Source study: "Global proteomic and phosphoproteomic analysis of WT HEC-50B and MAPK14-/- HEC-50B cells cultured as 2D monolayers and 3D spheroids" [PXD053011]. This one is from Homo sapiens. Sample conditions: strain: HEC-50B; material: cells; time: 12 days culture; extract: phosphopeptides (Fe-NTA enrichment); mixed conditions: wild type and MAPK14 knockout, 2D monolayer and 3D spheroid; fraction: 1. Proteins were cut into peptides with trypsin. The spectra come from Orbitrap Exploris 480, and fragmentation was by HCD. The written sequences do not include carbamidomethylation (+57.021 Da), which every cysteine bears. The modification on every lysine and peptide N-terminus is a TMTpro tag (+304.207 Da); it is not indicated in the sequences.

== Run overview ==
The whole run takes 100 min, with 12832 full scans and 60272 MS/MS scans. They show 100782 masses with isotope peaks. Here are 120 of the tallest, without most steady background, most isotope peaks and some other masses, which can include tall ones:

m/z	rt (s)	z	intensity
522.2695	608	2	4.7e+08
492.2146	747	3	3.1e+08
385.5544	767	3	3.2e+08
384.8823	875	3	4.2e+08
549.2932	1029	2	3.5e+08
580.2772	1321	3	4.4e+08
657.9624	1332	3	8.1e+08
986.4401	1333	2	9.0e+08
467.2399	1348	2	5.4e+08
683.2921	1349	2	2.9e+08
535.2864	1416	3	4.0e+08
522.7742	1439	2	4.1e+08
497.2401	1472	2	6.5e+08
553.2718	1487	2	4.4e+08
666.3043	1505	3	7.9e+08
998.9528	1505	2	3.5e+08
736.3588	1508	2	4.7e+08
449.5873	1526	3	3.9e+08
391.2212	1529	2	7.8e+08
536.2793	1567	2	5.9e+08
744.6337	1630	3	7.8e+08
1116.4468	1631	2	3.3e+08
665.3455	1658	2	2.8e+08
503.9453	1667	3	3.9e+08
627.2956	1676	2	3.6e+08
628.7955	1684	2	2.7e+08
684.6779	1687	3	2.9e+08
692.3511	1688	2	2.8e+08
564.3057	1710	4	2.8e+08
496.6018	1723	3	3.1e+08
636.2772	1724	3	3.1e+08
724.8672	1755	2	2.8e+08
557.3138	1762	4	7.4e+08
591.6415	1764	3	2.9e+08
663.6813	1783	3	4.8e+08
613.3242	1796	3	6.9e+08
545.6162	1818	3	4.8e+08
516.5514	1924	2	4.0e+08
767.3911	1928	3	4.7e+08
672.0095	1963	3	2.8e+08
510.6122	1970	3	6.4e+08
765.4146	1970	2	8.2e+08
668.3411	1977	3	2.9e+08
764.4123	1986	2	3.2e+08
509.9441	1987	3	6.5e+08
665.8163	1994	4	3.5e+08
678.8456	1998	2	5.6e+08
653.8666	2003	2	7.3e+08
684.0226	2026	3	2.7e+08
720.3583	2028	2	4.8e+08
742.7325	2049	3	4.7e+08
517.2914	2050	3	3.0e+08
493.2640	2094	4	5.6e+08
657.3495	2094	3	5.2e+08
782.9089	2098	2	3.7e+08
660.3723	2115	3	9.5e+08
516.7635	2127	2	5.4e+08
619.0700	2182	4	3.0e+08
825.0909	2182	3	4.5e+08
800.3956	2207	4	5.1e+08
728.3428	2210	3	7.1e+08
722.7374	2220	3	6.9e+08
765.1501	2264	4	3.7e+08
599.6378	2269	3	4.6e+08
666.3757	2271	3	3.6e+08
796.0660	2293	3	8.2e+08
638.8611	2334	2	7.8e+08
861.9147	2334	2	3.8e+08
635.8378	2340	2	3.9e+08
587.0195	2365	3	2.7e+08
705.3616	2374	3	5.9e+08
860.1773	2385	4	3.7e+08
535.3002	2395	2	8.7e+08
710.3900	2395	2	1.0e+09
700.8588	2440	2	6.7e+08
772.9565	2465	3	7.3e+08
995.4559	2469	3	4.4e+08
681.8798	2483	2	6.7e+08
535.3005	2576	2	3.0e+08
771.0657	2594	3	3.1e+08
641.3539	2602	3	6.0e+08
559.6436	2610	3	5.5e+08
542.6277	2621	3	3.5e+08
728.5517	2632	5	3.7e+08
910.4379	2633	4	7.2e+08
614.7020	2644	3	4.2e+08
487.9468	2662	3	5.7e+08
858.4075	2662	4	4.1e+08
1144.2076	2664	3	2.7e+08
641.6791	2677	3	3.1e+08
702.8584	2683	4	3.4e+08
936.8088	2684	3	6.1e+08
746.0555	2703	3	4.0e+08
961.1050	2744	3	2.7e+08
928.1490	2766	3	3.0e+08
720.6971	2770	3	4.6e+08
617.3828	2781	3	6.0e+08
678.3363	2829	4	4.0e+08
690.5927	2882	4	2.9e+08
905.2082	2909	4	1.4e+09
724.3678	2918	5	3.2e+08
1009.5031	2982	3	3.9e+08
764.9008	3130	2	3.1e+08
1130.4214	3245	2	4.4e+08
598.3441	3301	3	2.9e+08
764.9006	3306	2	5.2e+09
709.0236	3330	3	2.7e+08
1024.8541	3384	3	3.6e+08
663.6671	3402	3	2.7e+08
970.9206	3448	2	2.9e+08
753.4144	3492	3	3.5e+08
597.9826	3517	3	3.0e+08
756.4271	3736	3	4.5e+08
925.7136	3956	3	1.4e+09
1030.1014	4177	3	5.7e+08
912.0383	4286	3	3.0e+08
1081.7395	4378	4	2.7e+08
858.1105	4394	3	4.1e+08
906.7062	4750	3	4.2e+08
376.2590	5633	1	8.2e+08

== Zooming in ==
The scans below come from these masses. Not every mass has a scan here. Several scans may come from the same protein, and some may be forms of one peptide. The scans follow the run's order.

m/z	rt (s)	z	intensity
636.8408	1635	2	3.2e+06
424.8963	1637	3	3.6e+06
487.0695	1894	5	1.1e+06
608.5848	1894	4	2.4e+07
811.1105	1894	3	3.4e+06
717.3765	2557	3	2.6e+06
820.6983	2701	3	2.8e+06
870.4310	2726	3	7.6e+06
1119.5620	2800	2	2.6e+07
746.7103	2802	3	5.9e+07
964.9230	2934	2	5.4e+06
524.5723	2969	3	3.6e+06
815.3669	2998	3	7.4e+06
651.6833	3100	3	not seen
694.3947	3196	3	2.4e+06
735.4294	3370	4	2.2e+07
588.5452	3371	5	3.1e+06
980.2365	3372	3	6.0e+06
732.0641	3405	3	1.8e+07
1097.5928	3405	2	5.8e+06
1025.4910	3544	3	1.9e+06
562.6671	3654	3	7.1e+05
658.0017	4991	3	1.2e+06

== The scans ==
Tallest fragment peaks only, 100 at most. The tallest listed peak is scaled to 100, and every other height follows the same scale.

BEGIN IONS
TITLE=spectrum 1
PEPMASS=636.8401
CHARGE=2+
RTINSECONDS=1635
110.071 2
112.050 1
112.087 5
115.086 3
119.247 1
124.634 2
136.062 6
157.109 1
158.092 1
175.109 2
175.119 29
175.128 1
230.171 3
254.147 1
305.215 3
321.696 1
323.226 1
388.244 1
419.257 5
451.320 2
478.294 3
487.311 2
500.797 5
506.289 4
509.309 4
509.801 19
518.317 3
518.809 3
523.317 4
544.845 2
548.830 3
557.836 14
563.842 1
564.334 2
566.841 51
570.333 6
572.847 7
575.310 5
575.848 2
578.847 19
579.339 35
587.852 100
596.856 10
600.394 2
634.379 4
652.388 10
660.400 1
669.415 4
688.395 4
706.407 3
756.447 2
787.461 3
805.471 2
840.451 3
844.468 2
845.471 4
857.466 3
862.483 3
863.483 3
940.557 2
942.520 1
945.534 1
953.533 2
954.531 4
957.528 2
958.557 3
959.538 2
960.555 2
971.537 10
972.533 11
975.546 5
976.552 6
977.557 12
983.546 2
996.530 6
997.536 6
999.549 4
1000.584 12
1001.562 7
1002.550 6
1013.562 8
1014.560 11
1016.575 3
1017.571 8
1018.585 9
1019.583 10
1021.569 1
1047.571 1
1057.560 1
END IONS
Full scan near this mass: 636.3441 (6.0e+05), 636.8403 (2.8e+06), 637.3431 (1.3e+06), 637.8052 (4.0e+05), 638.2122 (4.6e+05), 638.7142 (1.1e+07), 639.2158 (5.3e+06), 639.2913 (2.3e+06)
Call: NSS[Phospho]IVGRR - 0.98
Protein: Dedicator of cytokinesis protein 7 (DOCK7, Q96N67)
Peak annotations: 112.087: Imm-R-17; 157.109: y1-18; 158.092: y1-17; 175.119: y1; 305.215: tag ion; 388.244: y3; 419.257: b1; 478.294: a2; 487.311: y4; 500.797: b7-98^2; 506.289: b2; 575.310: b3-98; 587.852: precursor-98^2; 600.394: y5; 669.415: y6-98; 688.395: b4-98; 756.447: y7-98; 787.461: b5-98; 1000.584: b7-98

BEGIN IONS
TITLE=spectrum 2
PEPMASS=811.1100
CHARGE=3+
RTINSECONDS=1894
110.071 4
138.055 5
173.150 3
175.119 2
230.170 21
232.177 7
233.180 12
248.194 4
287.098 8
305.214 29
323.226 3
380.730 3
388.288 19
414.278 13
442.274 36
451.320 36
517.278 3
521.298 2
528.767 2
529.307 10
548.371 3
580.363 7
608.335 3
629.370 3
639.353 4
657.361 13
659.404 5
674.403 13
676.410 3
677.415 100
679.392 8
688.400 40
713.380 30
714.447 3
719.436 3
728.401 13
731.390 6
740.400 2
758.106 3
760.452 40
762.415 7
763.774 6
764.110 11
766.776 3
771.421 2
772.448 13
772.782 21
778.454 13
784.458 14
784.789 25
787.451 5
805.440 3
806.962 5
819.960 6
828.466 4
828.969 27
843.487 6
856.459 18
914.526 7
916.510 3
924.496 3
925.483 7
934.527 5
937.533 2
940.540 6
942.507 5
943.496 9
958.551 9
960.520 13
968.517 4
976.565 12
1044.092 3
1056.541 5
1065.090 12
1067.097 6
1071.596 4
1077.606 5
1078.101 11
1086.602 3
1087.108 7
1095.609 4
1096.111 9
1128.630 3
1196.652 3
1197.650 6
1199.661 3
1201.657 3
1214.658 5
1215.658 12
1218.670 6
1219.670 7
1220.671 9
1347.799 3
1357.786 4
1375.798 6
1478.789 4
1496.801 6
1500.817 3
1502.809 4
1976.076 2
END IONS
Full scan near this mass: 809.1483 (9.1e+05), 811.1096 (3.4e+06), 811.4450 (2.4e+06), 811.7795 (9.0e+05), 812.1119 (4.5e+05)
Call: HSQAQSKPTT[Phospho]PEK - 0.98
Protein: Brefeldin A-inhibited guanine nucleotide-exchange protein 2 (ARFGEF2, Q9Y6D5)
Peak annotations: 110.071: Imm-H; 305.214: tag ion; 380.730: y4-98^2; 414.278: a1; 442.274: b1; 451.320: y1; 528.767: y6^2; 529.307: b2; 580.363: y2; 629.370: a3; 639.353: b3-18; 657.361: b3; 659.404: y3-18; 677.415: y3; 679.392: b7-18^2; 688.400: b7^2; 719.436: AQSK internal; 728.401: b4; 760.452: y4-98; 778.454: precursor-98^3; 787.451: b9^2; 805.440: precursor-17^3; 828.466: a5; 828.969: b10-98^2; 856.459: b5; 925.483: b6-18; 943.496: b6; 958.551: y6-98; 1347.799: a7; 1357.786: b7-18; 1375.798: b7

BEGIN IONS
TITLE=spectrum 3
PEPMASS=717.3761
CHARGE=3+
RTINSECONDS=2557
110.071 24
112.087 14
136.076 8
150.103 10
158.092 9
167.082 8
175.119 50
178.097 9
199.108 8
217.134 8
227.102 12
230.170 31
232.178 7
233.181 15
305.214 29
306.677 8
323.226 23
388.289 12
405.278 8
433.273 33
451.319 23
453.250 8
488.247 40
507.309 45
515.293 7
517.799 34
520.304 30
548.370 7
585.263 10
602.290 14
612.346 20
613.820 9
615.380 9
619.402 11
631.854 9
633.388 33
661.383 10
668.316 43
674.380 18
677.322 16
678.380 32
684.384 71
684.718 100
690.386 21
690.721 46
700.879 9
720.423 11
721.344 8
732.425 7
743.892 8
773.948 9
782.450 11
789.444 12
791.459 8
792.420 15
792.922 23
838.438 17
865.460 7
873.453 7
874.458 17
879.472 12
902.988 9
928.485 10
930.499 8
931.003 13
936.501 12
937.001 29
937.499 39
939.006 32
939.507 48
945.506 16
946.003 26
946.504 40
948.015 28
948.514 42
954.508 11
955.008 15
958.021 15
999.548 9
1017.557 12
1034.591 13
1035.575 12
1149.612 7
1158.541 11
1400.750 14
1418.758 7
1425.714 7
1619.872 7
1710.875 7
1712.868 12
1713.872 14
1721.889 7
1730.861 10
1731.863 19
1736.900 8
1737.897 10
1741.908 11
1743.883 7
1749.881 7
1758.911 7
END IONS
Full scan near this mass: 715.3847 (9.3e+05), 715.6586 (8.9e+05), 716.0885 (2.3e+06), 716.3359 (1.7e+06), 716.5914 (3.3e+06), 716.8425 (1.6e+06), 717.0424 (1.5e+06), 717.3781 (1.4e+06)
Call: QSLSS[Phospho]IDKNPSER isolated at M+1 - 0.90 or QSLS[Phospho]SIDKNPSER isolated at M+1 - 0.05
Protein: Brefeldin A-inhibited guanine nucleotide-exchange protein 2 (ARFGEF2, Q9Y6D5)
Peak annotations (top candidate): 112.087: Imm-R-17; 158.092: y1-17; 175.119: y1; 305.214: tag ion; 405.278: a1; 433.273: b1; 488.247: y4; 517.799: y6^2; 520.304: b2; 585.263: y5-17; 602.290: y5; 615.380: b3-18; 631.854: y8^2; 633.388: b3; 684.384: precursor-98^3; 684.718: precursor-98^3 M+1; 720.423: b4; 782.450: b9-98^2; 789.444: b5-98; 1017.557: b7-98; 1034.591: y6; 1149.612: y7; 1418.758: y10-98; 1741.908: b10-17

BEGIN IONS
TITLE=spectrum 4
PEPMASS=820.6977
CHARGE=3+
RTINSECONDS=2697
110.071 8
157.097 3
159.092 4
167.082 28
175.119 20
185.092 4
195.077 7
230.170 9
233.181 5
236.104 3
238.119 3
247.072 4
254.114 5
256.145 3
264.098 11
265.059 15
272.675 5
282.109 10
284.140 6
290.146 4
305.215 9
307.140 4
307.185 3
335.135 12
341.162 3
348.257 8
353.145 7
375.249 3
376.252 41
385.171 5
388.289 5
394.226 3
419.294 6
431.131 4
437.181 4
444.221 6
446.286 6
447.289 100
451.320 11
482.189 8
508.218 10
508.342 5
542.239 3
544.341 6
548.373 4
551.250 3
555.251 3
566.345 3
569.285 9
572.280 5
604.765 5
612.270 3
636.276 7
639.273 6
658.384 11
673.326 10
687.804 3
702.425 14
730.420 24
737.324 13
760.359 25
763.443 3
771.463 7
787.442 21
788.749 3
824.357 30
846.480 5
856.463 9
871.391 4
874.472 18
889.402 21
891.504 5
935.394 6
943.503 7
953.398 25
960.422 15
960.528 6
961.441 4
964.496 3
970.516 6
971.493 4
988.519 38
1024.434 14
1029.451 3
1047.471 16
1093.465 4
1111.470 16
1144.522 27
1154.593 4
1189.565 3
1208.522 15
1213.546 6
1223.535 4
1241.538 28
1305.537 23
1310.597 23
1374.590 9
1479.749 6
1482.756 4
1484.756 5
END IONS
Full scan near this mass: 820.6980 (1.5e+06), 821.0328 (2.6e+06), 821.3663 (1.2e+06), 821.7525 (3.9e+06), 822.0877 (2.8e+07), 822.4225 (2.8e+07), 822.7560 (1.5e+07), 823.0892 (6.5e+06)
Call: AAPWGSNPS[Phospho]PSAESTQAM[Oxidation]DR - 0.99
Protein: Dedicator of cytokinesis protein 7 (DOCK7, Q96N67)
Peak annotations: 157.097: PS-28 internal; 159.092: Imm-W; 167.082: PS-18 internal; 175.119: y1; 185.092: PS internal; 256.145: PW-28 internal; 265.059: PS[Phospho] internal; 284.140: PW internal; 290.146: y2; 305.215: tag ion; 341.162: PWG internal; 348.257: a1; 376.252: b1; 385.171: PSAE internal; 419.294: a2; 437.181: y3; 444.221: y4-64; 447.289: b2; 508.218: y4; 542.239: PWGSN internal; 544.341: b3; 572.280: y5-64; 604.765: y11^2; 636.276: y5; 639.273: y12-98^2; 673.326: y6-64; 687.804: y13-98^2; 702.425: a4; 730.420: b4; 737.324: y6; 760.359: y7-64; 787.442: b5; 824.357: y7; 846.480: a6; 856.463: b6-18; 874.472: b6; 889.402: y8-64; 935.394: y8-18; 953.398: y8; 960.528: a7; 971.493: b7-17; 988.519: b7; 1024.434: y9; 1047.471: y10-64; 1093.465: y10-18; 1111.470: y10; 1144.522: y11-64; 1154.593: b9-98; 1208.522: y11; 1374.590: y13-98

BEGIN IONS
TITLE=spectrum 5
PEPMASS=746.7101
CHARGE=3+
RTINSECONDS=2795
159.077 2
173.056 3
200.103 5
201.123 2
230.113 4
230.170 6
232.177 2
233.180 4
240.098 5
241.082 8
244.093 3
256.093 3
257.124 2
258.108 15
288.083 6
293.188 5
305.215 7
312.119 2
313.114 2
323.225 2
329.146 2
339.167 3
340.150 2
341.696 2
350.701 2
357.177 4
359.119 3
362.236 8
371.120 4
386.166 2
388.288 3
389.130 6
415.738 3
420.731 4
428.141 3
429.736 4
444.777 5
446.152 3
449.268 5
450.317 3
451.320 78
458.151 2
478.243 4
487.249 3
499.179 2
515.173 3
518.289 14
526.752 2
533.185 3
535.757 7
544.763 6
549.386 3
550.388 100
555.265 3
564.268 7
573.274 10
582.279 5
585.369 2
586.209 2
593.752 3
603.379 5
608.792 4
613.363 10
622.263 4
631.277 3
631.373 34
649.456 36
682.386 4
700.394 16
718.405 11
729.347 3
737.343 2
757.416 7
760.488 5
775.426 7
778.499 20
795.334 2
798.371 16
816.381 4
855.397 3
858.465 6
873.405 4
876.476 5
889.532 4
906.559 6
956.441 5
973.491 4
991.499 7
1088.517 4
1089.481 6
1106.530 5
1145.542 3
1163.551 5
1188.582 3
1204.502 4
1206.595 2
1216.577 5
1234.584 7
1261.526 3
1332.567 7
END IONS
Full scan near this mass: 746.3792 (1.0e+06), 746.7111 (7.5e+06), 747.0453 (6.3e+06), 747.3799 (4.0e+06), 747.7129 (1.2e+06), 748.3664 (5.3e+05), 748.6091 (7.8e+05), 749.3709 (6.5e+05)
Call: GSS[Phospho]LSGTDDGAQEVVK - 0.98
Protein: Brefeldin A-inhibited guanine nucleotide-exchange protein 2 (ARFGEF2, Q9Y6D5)
Peak annotations: 159.077: GT internal; 173.056: DG internal; 200.103: AQ internal; 201.123: LS internal; 230.113: QE-28 internal; 240.098: QE-18 internal; 244.093: DGA internal; 257.124: GAQ internal; 258.108: QE internal; 288.083: DDG internal; 305.215: tag ion; 329.146: AQE internal; 339.167: QEV-18 internal; 357.177: QEV internal; 359.119: DDGA internal; 362.236: b1; 386.166: GAQE internal; 389.130: GTDD internal; 444.777: y5-18^2; 449.268: b2; 451.320: y1; 518.289: b3-98; 550.388: y2; 631.373: b4-98; 649.456: y3; 718.405: b5-98; 729.347: b4; 760.488: y4-18; 775.426: b6-98; 778.499: y4; 798.371: b5-18; 816.381: b5; 855.397: b6-18; 873.405: b6; 876.476: b7-98; 889.532: y5-17; 906.559: y5; 956.441: b7-18; 991.499: b8-98; 1089.481: b8; 1106.530: b9-98; 1163.551: b10-98; 1204.502: b9; 1234.584: b11-98; 1261.526: b10; 1332.567: b11

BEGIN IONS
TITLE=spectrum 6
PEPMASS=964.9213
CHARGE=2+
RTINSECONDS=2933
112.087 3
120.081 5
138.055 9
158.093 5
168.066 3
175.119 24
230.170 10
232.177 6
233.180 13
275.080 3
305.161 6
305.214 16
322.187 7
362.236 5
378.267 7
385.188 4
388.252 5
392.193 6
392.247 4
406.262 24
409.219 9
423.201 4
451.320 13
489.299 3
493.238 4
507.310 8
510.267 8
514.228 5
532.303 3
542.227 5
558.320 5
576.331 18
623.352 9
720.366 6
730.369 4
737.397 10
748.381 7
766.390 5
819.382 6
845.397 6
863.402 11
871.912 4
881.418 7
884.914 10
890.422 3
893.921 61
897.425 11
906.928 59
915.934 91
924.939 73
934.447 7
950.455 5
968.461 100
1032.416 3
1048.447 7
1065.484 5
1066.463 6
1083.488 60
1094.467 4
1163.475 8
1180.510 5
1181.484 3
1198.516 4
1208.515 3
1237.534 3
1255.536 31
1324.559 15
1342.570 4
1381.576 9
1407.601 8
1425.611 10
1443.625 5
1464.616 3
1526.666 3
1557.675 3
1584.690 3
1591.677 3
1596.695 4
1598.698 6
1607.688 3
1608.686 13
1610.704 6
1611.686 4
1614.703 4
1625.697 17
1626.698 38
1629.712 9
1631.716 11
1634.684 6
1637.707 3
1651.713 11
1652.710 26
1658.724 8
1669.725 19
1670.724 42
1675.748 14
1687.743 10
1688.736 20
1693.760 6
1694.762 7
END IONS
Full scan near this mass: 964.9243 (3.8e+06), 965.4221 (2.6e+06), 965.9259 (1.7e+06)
Call: TTS[Phospho]GDDACNLTSFR - 0.98
Protein: Dedicator of cytokinesis protein 7 (DOCK7, Q96N67)
Peak annotations: 112.087: Imm-R-17; 120.081: Imm-F; 158.093: y1-17; 175.119: y1; 275.080: CN internal; 305.161: y2-17; 305.214: tag ion; 322.187: y2; 378.267: a1; 392.193: y3-17; 406.262: b1; 409.219: y3; 489.299: b2-18; 493.238: y4-17; 507.310: b2; 510.267: y4; 576.331: b3-98; 623.352: y5; 720.366: y6-17; 737.397: y6; 748.381: b5-98; 863.402: b6-98; 897.425: y7; 915.934: precursor-98^2; 934.447: b7-98; 950.455: y8-18; 968.461: y8; 1032.416: b7; 1065.484: y9-18; 1066.463: y9-17; 1083.488: y9; 1094.467: b8-98; 1180.510: y10-18; 1181.484: y10-17; 1198.516: y10; 1208.515: b9-98; 1237.534: y11-18; 1255.536: y11; 1324.559: y12-98; 1425.611: y13-98

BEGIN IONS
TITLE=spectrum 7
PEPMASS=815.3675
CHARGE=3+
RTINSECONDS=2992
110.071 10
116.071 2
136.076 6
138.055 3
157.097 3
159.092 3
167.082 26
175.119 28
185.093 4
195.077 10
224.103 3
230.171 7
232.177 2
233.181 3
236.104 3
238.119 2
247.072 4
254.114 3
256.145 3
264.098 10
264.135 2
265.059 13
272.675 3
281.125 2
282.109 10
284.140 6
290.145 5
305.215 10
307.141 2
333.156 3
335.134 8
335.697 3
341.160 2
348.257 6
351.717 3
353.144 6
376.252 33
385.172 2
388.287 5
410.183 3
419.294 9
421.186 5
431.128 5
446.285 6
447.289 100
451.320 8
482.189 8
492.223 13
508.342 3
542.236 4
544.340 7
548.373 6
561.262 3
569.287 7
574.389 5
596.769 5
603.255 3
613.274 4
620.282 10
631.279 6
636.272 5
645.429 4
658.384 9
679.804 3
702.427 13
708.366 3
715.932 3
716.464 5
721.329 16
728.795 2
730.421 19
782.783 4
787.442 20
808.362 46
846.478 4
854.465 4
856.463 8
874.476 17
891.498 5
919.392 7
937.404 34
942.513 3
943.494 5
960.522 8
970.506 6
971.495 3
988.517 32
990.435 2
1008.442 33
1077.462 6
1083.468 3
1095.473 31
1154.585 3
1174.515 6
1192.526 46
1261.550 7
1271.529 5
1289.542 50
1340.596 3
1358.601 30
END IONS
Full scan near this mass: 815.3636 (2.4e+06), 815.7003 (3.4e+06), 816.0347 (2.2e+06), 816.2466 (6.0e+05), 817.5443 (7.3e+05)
Compared with scan 4, this peptide measures about 15.99 Da lighter. Shared peaks include that scan's b2, b3, b4, b5, b6, b7, y1 and y2. Moved by the same mass: that scan's y3 to 421.186, y4 to 492.223, y5 to 620.282, y6 to 721.329, y7 to 808.362.
Call: AAPWGSNPS[Phospho]PSAESTQAMDR - 0.99
Protein: Dedicator of cytokinesis protein 7 (DOCK7, Q96N67)
Peak annotations: 157.097: PS-28 internal; 159.092: Imm-W; 167.082: PS-18 internal; 175.119: y1; 185.093: PS internal; 256.145: PW-28 internal; 265.059: PS[Phospho] internal; 284.140: PW internal; 290.145: y2; 305.215: tag ion; 341.160: PWG internal; 348.257: a1; 376.252: b1; 385.172: PSAE internal; 419.294: a2; 421.186: y3; 447.289: b2; 492.223: y4; 542.236: PWGSN internal; 544.340: b3; 596.769: y11^2; 603.255: y5-17; 620.282: y5; 631.279: y12-98^2; 679.804: y13-98^2; 702.427: a4; 721.329: y6; 728.795: y13^2; 730.421: b4; 787.442: b5; 808.362: y7; 846.478: a6; 856.463: b6-18; 874.476: b6; 919.392: y8-18; 937.404: y8; 960.522: a7; 970.506: b7-18; 971.495: b7-17; 988.517: b7; 990.435: y9-18; 1008.442: y9; 1077.462: y10-18; 1095.473: y10; 1154.585: b9-98; 1174.515: y11-18; 1192.526: y11; 1261.550: y12-98; 1358.601: y13-98

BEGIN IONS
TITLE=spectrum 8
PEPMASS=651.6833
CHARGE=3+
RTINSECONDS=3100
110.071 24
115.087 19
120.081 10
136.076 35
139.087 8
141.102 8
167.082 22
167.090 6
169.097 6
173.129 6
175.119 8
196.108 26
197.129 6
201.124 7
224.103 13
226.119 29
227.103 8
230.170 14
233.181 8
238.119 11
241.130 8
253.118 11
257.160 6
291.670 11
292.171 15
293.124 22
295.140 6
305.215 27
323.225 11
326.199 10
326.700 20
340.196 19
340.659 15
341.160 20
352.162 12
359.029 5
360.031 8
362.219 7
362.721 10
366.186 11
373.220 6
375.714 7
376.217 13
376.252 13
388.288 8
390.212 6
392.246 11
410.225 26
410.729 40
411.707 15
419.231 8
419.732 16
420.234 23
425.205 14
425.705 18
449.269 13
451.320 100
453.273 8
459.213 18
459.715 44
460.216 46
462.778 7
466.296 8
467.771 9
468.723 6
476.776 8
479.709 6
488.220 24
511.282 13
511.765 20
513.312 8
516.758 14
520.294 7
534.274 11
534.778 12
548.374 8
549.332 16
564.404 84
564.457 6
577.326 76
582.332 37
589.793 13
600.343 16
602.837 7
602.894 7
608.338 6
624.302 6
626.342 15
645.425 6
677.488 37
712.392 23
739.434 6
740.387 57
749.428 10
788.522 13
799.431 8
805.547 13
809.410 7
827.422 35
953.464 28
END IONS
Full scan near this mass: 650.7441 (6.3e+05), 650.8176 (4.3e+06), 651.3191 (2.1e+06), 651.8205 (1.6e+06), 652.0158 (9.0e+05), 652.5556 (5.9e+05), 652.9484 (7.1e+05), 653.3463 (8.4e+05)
Call: SGQYSGS[Phospho]PQLLK - 0.98
Protein: Dedicator of cytokinesis protein 7 (DOCK7, Q96N67)
Peak annotations: 136.076: Imm-Y; 305.215: tag ion; 392.246: b1; 449.269: b2; 451.320: y1; 549.332: a3; 564.404: y2; 577.326: b3; 677.488: y3; 712.392: a4; 740.387: b4; 788.522: y4-17; 799.431: a5; 805.547: y4; 809.410: b5-18; 827.422: b5; 953.464: b7-98

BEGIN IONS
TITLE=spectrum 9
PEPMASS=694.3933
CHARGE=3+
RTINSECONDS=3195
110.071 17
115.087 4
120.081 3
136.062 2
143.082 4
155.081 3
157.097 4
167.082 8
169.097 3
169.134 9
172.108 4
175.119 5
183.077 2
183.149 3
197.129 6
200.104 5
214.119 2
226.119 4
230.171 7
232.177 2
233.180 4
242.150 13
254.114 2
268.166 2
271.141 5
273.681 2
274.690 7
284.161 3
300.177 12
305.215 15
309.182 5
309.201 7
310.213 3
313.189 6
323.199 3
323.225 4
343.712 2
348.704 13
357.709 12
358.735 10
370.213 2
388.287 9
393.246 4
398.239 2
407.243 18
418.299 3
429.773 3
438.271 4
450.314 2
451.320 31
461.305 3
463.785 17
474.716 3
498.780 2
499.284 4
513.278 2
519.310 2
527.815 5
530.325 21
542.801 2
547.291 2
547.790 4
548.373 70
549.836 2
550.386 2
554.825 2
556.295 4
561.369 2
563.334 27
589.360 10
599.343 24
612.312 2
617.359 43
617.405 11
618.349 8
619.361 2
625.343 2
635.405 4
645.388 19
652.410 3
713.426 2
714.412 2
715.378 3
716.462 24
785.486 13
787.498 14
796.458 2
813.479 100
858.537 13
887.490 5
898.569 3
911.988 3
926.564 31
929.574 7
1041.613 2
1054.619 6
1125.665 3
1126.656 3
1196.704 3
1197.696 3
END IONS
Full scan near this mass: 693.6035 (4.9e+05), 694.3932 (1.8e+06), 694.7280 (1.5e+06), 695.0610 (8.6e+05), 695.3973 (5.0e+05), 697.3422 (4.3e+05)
Call: PQSPVIQAAAVS[Phospho]PK - 0.99
Protein: Brefeldin A-inhibited guanine nucleotide-exchange protein 2 (ARFGEF2, Q9Y6D5)
Peak annotations: 115.087: AA-28 internal; 143.082: AA internal; 169.134: PV-28 internal; 172.108: QA-28 internal; 197.129: PV internal; 200.104: QA internal; 214.119: AAA internal; 242.150: IQ internal; 271.141: QAA internal; 274.690: y2^2; 284.161: SPV internal; 305.215: tag ion; 309.201: y3-98^2; 310.213: PVI internal; 313.189: IQA internal; 358.735: y4-98^2; 429.773: y6-98^2; 438.271: PVIQ internal; 451.320: y1; 530.325: b2; 548.373: y2; 589.360: a3; 599.343: b3-18; 617.359: b3; 714.412: b4; 715.378: y3; 716.462: y4-98; 785.486: a5; 787.498: y5-98; 796.458: b5-17; 813.479: b5; 858.537: y6-98; 898.569: a6; 926.564: b6; 929.574: y7-98; 1054.619: b7; 1125.665: b8; 1196.704: b9

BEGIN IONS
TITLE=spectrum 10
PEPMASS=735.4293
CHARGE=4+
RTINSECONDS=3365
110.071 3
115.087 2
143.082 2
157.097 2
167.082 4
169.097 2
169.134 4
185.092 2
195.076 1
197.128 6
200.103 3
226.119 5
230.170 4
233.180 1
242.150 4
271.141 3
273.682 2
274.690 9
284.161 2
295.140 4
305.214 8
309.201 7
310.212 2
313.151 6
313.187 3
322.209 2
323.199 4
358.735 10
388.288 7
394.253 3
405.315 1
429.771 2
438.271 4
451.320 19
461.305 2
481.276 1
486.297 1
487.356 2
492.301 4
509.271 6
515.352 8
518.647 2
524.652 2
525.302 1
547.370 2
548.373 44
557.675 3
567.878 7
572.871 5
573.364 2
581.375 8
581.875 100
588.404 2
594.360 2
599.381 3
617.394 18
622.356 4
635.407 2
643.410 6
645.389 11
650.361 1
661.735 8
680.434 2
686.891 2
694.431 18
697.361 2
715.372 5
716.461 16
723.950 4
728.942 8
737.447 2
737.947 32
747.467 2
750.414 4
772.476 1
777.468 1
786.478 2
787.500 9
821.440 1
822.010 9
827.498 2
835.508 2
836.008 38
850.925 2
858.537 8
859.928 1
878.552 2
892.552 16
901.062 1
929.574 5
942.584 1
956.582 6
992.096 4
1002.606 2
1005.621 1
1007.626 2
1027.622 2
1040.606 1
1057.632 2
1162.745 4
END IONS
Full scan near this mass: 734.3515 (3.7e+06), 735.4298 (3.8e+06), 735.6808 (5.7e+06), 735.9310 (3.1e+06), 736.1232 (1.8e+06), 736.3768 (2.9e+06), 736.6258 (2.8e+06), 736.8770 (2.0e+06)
Against scan 9, this peptide measures about 857.53 Da heavier. Shared peaks include that scan's y1, y2, y2^2 and y3.
Call: PIQSKPQSPVIQAAAVS[Phospho]PK - 0.99
Protein: Brefeldin A-inhibited guanine nucleotide-exchange protein 2 (ARFGEF2, Q9Y6D5)
Peak annotations: 115.087: AA-28 internal; 143.082: AA internal; 157.097: SP-28 internal; 167.082: SP-18 internal; 169.134: PV-28 internal; 185.092: SP internal; 197.128: PV internal; 200.103: QA internal; 226.119: PQ internal; 242.150: IQ internal; 271.141: QAA internal; 274.690: y2^2; 284.161: SPV internal; 295.140: PQS-18 internal; 305.214: tag ion; 309.201: y3-98^2; 310.212: PVI internal; 313.151: PQS internal; 313.187: IQA internal; 358.735: y4-98^2; 394.253: y5-98^2; 429.771: y6-98^2; 438.271: PVIQ internal; 451.320: y1; 487.356: a2; 509.271: PQSPV internal; 515.352: b2; 548.373: y2; 572.871: b5-18^2; 573.364: b5-17^2; 581.875: b5^2; 617.394: y3-98; 622.356: PQSPVI internal; 643.410: b3; 694.431: b7^2; 697.361: y3-18; 715.372: y3; 716.461: y4-98; 728.942: b8-18^2; 737.947: b8^2; 777.468: b9-18^2; 786.478: b9^2; 787.500: y5-98; 827.498: b10-17^2; 836.008: b10^2; 858.537: y6-98; 892.552: b11^2; 929.574: y7-98; 956.582: b12^2; 992.096: b13^2; 1027.622: b14^2; 1057.632: y8-98; 1162.745: b5

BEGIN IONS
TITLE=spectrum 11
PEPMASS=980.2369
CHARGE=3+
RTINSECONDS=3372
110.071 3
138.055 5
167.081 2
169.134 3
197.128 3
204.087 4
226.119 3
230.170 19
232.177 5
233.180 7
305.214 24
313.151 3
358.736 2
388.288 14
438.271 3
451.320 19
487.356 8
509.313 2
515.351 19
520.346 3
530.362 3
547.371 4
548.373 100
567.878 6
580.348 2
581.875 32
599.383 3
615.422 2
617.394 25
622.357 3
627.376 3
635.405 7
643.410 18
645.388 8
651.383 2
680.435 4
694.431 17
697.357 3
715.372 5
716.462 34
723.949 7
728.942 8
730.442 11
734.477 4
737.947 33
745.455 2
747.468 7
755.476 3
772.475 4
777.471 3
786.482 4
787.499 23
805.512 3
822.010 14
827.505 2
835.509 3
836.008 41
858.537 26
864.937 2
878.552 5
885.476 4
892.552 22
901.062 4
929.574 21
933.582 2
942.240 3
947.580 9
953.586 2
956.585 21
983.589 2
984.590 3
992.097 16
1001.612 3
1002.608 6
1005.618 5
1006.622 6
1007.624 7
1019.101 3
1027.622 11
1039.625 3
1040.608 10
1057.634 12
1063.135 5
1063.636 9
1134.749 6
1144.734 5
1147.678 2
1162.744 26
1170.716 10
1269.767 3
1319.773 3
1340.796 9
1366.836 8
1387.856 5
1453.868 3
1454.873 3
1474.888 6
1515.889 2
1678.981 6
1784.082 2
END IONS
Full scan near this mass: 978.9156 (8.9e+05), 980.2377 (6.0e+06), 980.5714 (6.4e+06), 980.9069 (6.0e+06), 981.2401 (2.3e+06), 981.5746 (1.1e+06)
Same neutral mass as scan 10, at another charge and at about the same time. The peaks in common include scan 10's b10^2, b11^2, b12^2, b13^2, b14^2, y1, y2 and y3.
Call: PIQSKPQSPVIQAAAVS[Phospho]PK - 0.99
Protein: Brefeldin A-inhibited guanine nucleotide-exchange protein 2 (ARFGEF2, Q9Y6D5)
Peak annotations: 169.134: PV-28 internal; 197.128: PV internal; 226.119: PQ internal; 305.214: tag ion; 313.151: PQS internal; 358.736: y4-98^2; 438.271: PVIQ internal; 451.320: y1; 487.356: a2; 515.351: b2; 530.362: y2-18; 548.373: y2; 580.348: PVIQAA internal; 581.875: b5^2; 617.394: y3-98; 622.357: PQSPVI internal; 643.410: b3; 694.431: b7^2; 697.357: y3-18; 715.372: y3; 716.462: y4-98; 728.942: b8-18^2; 730.442: b4; 737.947: b8^2; 745.455: QSKP internal; 777.471: b9-18^2; 787.499: y5-98; 836.008: b10^2; 858.537: y6-98; 885.476: y5; 892.552: b11^2; 929.574: y7-98; 947.580: precursor-98^3; 956.585: b12^2; 983.589: b13-17^2; 992.097: b13^2; 1019.101: b14-17^2; 1027.622: b14^2; 1057.634: y8-98; 1063.135: b15^2; 1063.636: b15^2 M+1; 1134.749: a5; 1144.734: b5-18; 1162.744: b5; 1170.716: y9-98; 1366.836: y11-98; 1387.856: b7; 1453.868: y12-98; 1454.873: y12-98 M+1; 1474.888: b8; 1678.981: y14-98; 1784.082: b11

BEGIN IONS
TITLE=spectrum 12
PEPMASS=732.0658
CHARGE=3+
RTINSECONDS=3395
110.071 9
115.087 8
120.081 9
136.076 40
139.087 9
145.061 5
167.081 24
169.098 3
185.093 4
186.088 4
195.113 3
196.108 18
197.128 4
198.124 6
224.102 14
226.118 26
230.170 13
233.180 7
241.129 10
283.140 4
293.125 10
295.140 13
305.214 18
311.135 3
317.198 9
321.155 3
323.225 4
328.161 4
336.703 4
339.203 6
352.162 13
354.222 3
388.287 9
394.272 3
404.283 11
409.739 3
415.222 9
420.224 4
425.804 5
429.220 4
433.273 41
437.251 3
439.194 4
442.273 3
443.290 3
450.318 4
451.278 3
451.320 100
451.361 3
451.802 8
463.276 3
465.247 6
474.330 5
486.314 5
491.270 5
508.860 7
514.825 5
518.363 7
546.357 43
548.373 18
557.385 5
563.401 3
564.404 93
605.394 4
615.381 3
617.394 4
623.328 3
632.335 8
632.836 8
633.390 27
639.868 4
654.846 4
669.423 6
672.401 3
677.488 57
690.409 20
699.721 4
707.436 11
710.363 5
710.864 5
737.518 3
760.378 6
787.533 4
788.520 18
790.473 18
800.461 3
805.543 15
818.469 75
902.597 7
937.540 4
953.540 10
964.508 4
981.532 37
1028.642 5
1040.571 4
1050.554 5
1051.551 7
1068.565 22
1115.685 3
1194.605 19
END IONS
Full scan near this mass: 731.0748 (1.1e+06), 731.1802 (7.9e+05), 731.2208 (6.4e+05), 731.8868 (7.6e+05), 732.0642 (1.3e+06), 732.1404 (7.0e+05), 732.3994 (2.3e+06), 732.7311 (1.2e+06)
Relative to scan 8, the neutral mass is about 241.15 Da heavier. Recurring here: scan 8's y1, y2, y3 and y4. Moved by the same mass: that scan's b1 to 633.390 (b3 here), b2 to 690.409 (b4 here), b3 to 818.469 (b5 here), b4 to 981.532 (b6 here), b5 to 1068.565 (b7 here).
Call: QISGQYSGS[Phospho]PQLLK - 0.99
Protein: Dedicator of cytokinesis protein 7 (DOCK7, Q96N67)
Peak annotations: 136.076: Imm-Y; 145.061: SG internal; 186.088: GQ internal; 198.124: PQ-28 internal; 226.118: PQ internal; 305.214: tag ion; 339.203: PQL internal; 433.273: b1; 443.290: y5-17^2; 451.320: y1; 451.802: y5^2; 486.314: y6-98^2; 514.825: y7-98^2; 518.363: a2; 546.357: b2; 564.404: y2; 605.394: a3; 615.381: b3-18; 633.390: b3; 639.868: y9-98^2; 672.401: b4-18; 677.488: y3; 690.409: b4; 787.533: y4-18; 788.520: y4-17; 790.473: a5; 800.461: b5-18; 805.543: y4; 818.469: b5; 902.597: y5; 953.540: a6; 964.508: b6-17; 981.532: b6; 1028.642: y7-98; 1040.571: a7; 1050.554: b7-18; 1051.551: b7-18 M+1; 1068.565: b7; 1194.605: b9-98

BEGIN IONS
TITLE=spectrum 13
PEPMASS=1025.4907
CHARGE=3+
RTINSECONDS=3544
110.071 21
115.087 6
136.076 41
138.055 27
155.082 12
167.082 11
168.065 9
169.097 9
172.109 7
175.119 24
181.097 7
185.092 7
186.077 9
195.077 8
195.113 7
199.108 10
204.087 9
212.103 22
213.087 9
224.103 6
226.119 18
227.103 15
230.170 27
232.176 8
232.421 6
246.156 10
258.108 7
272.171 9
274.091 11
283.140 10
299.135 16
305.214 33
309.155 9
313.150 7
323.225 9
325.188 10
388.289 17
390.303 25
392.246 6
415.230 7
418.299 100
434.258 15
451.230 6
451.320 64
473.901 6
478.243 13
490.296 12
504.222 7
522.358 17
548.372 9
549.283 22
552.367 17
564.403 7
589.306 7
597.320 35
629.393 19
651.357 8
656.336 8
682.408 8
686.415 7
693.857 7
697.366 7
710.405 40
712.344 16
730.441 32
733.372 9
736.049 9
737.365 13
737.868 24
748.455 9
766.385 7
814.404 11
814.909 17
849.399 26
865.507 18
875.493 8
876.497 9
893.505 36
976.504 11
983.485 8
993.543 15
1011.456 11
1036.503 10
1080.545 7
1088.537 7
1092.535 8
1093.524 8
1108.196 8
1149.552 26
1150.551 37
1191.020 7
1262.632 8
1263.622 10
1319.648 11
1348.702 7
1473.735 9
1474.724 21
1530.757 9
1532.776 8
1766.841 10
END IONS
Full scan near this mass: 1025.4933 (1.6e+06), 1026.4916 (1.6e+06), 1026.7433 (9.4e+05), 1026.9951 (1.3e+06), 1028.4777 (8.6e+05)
Call: LPNTYPNSSS[Phospho]PGPGGLGGSVHYATMAR isolated at M+2 - 0.40 or LPNTYPNS[Phospho]SSPGPGGLGGSVHYATMAR isolated at M+2 - 0.30 or LPNTYPNSS[Phospho]SPGPGGLGGSVHYATMAR isolated at M+2 - 0.25
Protein: Dedicator of cytokinesis protein 7 (DOCK7, Q96N67)
Peak annotations (top candidate): 110.071: Imm-H; 136.076: Imm-Y; 175.119: y1; 212.103: GPG internal; 246.156: y2; 299.135: PNS internal; 305.214: tag ion; 309.155: PGPG internal; 313.150: PNT internal; 325.188: PGGL internal; 390.303: a1; 418.299: b1; 478.243: y4; 549.283: y5; 629.393: b3; 712.344: y6; 730.441: b4; 737.365: y15^2; 737.868: y15^2 M+1; 814.404: y17^2; 814.909: y17^2 M+1; 849.399: y7; 865.507: a5; 875.493: b5-18; 876.497: b5-18 M+1; 893.505: b5; 1092.535: y10; 1149.552: y11; 1150.551: y11 M+1; 1262.632: y12; 1319.648: y13; 1473.735: y15; 1530.757: y16

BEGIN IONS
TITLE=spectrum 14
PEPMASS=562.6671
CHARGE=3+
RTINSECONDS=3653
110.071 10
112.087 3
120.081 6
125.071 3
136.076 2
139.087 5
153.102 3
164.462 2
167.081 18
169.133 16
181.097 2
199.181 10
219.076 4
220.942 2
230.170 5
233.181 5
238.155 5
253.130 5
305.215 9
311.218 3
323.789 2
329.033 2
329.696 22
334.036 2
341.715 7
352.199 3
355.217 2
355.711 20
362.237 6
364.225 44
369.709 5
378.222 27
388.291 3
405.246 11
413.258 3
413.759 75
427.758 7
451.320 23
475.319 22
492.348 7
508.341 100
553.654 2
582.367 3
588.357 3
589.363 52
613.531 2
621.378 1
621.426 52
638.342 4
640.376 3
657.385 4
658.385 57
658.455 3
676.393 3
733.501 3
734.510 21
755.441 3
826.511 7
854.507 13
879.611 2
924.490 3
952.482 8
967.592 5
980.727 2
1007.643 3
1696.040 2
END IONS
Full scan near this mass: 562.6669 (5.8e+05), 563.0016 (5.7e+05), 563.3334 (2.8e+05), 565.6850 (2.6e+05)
Call: GLNS[Phospho]PVLIGK - 0.99
Protein: Beta-alanine-activating enzyme (AASDH, Q4L235)
Peak annotations: 305.215: tag ion; 311.218: y3^2; 362.237: b1; 451.320: y1; 475.319: b2; 508.341: y2; 589.363: b3; 621.426: y3; 658.385: b4-98; 734.510: y4; 755.441: b5-98; 854.507: b6-98; 924.490: a6; 952.482: b6; 967.592: b7-98

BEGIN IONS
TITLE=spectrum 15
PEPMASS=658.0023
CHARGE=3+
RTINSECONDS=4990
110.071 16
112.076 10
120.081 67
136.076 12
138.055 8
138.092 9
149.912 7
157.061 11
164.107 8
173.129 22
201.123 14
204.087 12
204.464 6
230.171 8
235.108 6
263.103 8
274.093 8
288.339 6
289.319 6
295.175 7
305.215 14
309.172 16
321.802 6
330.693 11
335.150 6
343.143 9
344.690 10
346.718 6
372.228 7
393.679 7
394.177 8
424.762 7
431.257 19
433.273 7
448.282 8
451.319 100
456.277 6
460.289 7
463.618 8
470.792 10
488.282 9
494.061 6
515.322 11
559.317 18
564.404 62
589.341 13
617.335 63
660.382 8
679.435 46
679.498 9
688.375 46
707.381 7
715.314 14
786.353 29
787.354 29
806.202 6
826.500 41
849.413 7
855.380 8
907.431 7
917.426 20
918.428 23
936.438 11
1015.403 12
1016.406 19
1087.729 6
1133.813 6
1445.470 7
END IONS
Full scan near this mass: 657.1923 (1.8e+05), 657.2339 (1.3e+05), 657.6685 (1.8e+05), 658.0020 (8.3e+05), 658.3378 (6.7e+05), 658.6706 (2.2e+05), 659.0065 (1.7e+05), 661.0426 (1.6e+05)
Call: GS[Phospho]WACSIFDLK - 0.98
Protein: Dedicator of cytokinesis protein 7 (DOCK7, Q96N67)
Peak annotations: 120.081: Imm-F; 173.129: SI-28 internal; 201.123: SI internal; 235.108: FD-28 internal; 263.103: FD internal; 305.215: tag ion; 431.257: b2-98; 451.319: y1; 564.404: y2; 617.335: b3-98; 679.435: y3; 688.375: b4-98; 715.314: b3; 786.353: b4; 787.354: b4 M+1; 826.500: y4; 1015.403: b6-18

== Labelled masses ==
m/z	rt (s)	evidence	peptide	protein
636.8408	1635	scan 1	NSS[Phospho]IVGRR	DOCK7
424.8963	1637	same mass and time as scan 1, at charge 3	NSS[Phospho]IVGRR	DOCK7
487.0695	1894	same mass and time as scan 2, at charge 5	HSQAQSKPTT[Phospho]PEK	ARFGEF2
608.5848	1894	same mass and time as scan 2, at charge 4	HSQAQSKPTT[Phospho]PEK	ARFGEF2
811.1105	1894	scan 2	HSQAQSKPTT[Phospho]PEK	ARFGEF2
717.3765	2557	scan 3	QSLSS[Phospho]IDKNPSER isolated at M+1 (site uncertain)	ARFGEF2
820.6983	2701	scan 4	AAPWGSNPS[Phospho]PSAESTQAM[Oxidation]DR	DOCK7
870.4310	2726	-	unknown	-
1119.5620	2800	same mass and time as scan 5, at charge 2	GSS[Phospho]LSGTDDGAQEVVK	ARFGEF2
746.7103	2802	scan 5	GSS[Phospho]LSGTDDGAQEVVK	ARFGEF2
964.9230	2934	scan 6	TTS[Phospho]GDDACNLTSFR	DOCK7
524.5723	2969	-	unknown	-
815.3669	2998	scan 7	AAPWGSNPS[Phospho]PSAESTQAMDR	DOCK7
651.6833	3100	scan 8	SGQYSGS[Phospho]PQLLK	DOCK7
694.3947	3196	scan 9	PQSPVIQAAAVS[Phospho]PK	ARFGEF2
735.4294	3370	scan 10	PIQSKPQSPVIQAAAVS[Phospho]PK	ARFGEF2
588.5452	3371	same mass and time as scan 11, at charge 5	PIQSKPQSPVIQAAAVS[Phospho]PK	ARFGEF2
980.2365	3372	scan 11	PIQSKPQSPVIQAAAVS[Phospho]PK	ARFGEF2
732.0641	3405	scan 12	QISGQYSGS[Phospho]PQLLK	DOCK7
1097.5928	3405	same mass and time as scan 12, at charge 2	QISGQYSGS[Phospho]PQLLK	DOCK7
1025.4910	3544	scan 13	LPNTYPNSSS[Phospho]PGPGGLGGSVHYATMAR isolated at M+2 (site uncertain)	DOCK7
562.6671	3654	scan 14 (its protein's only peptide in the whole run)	GLNS[Phospho]PVLIGK	AASDH (rests on one peptide)
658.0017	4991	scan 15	GS[Phospho]WACSIFDLK	DOCK7

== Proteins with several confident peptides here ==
- Scans 1, 4, 6, 7, 8, 12, 13 and 15: 7 peptides of Dedicator of cytokinesis protein 7 (DOCK7, Q96N67). These scans cover residues 22-35, 189-199, 438-445, 450-463, 855-881 and 938-957 of its 2140 residues.
- Scans 2, 3, 5, 9, 10 and 11: 5 peptides of Brefeldin A-inhibited guanine nucleotide-exchange protein 2 (ARFGEF2, Q9Y6D5). These scans cover residues 211-229, 235-247, 275-290 and 1510-1522 of its 1785 residues.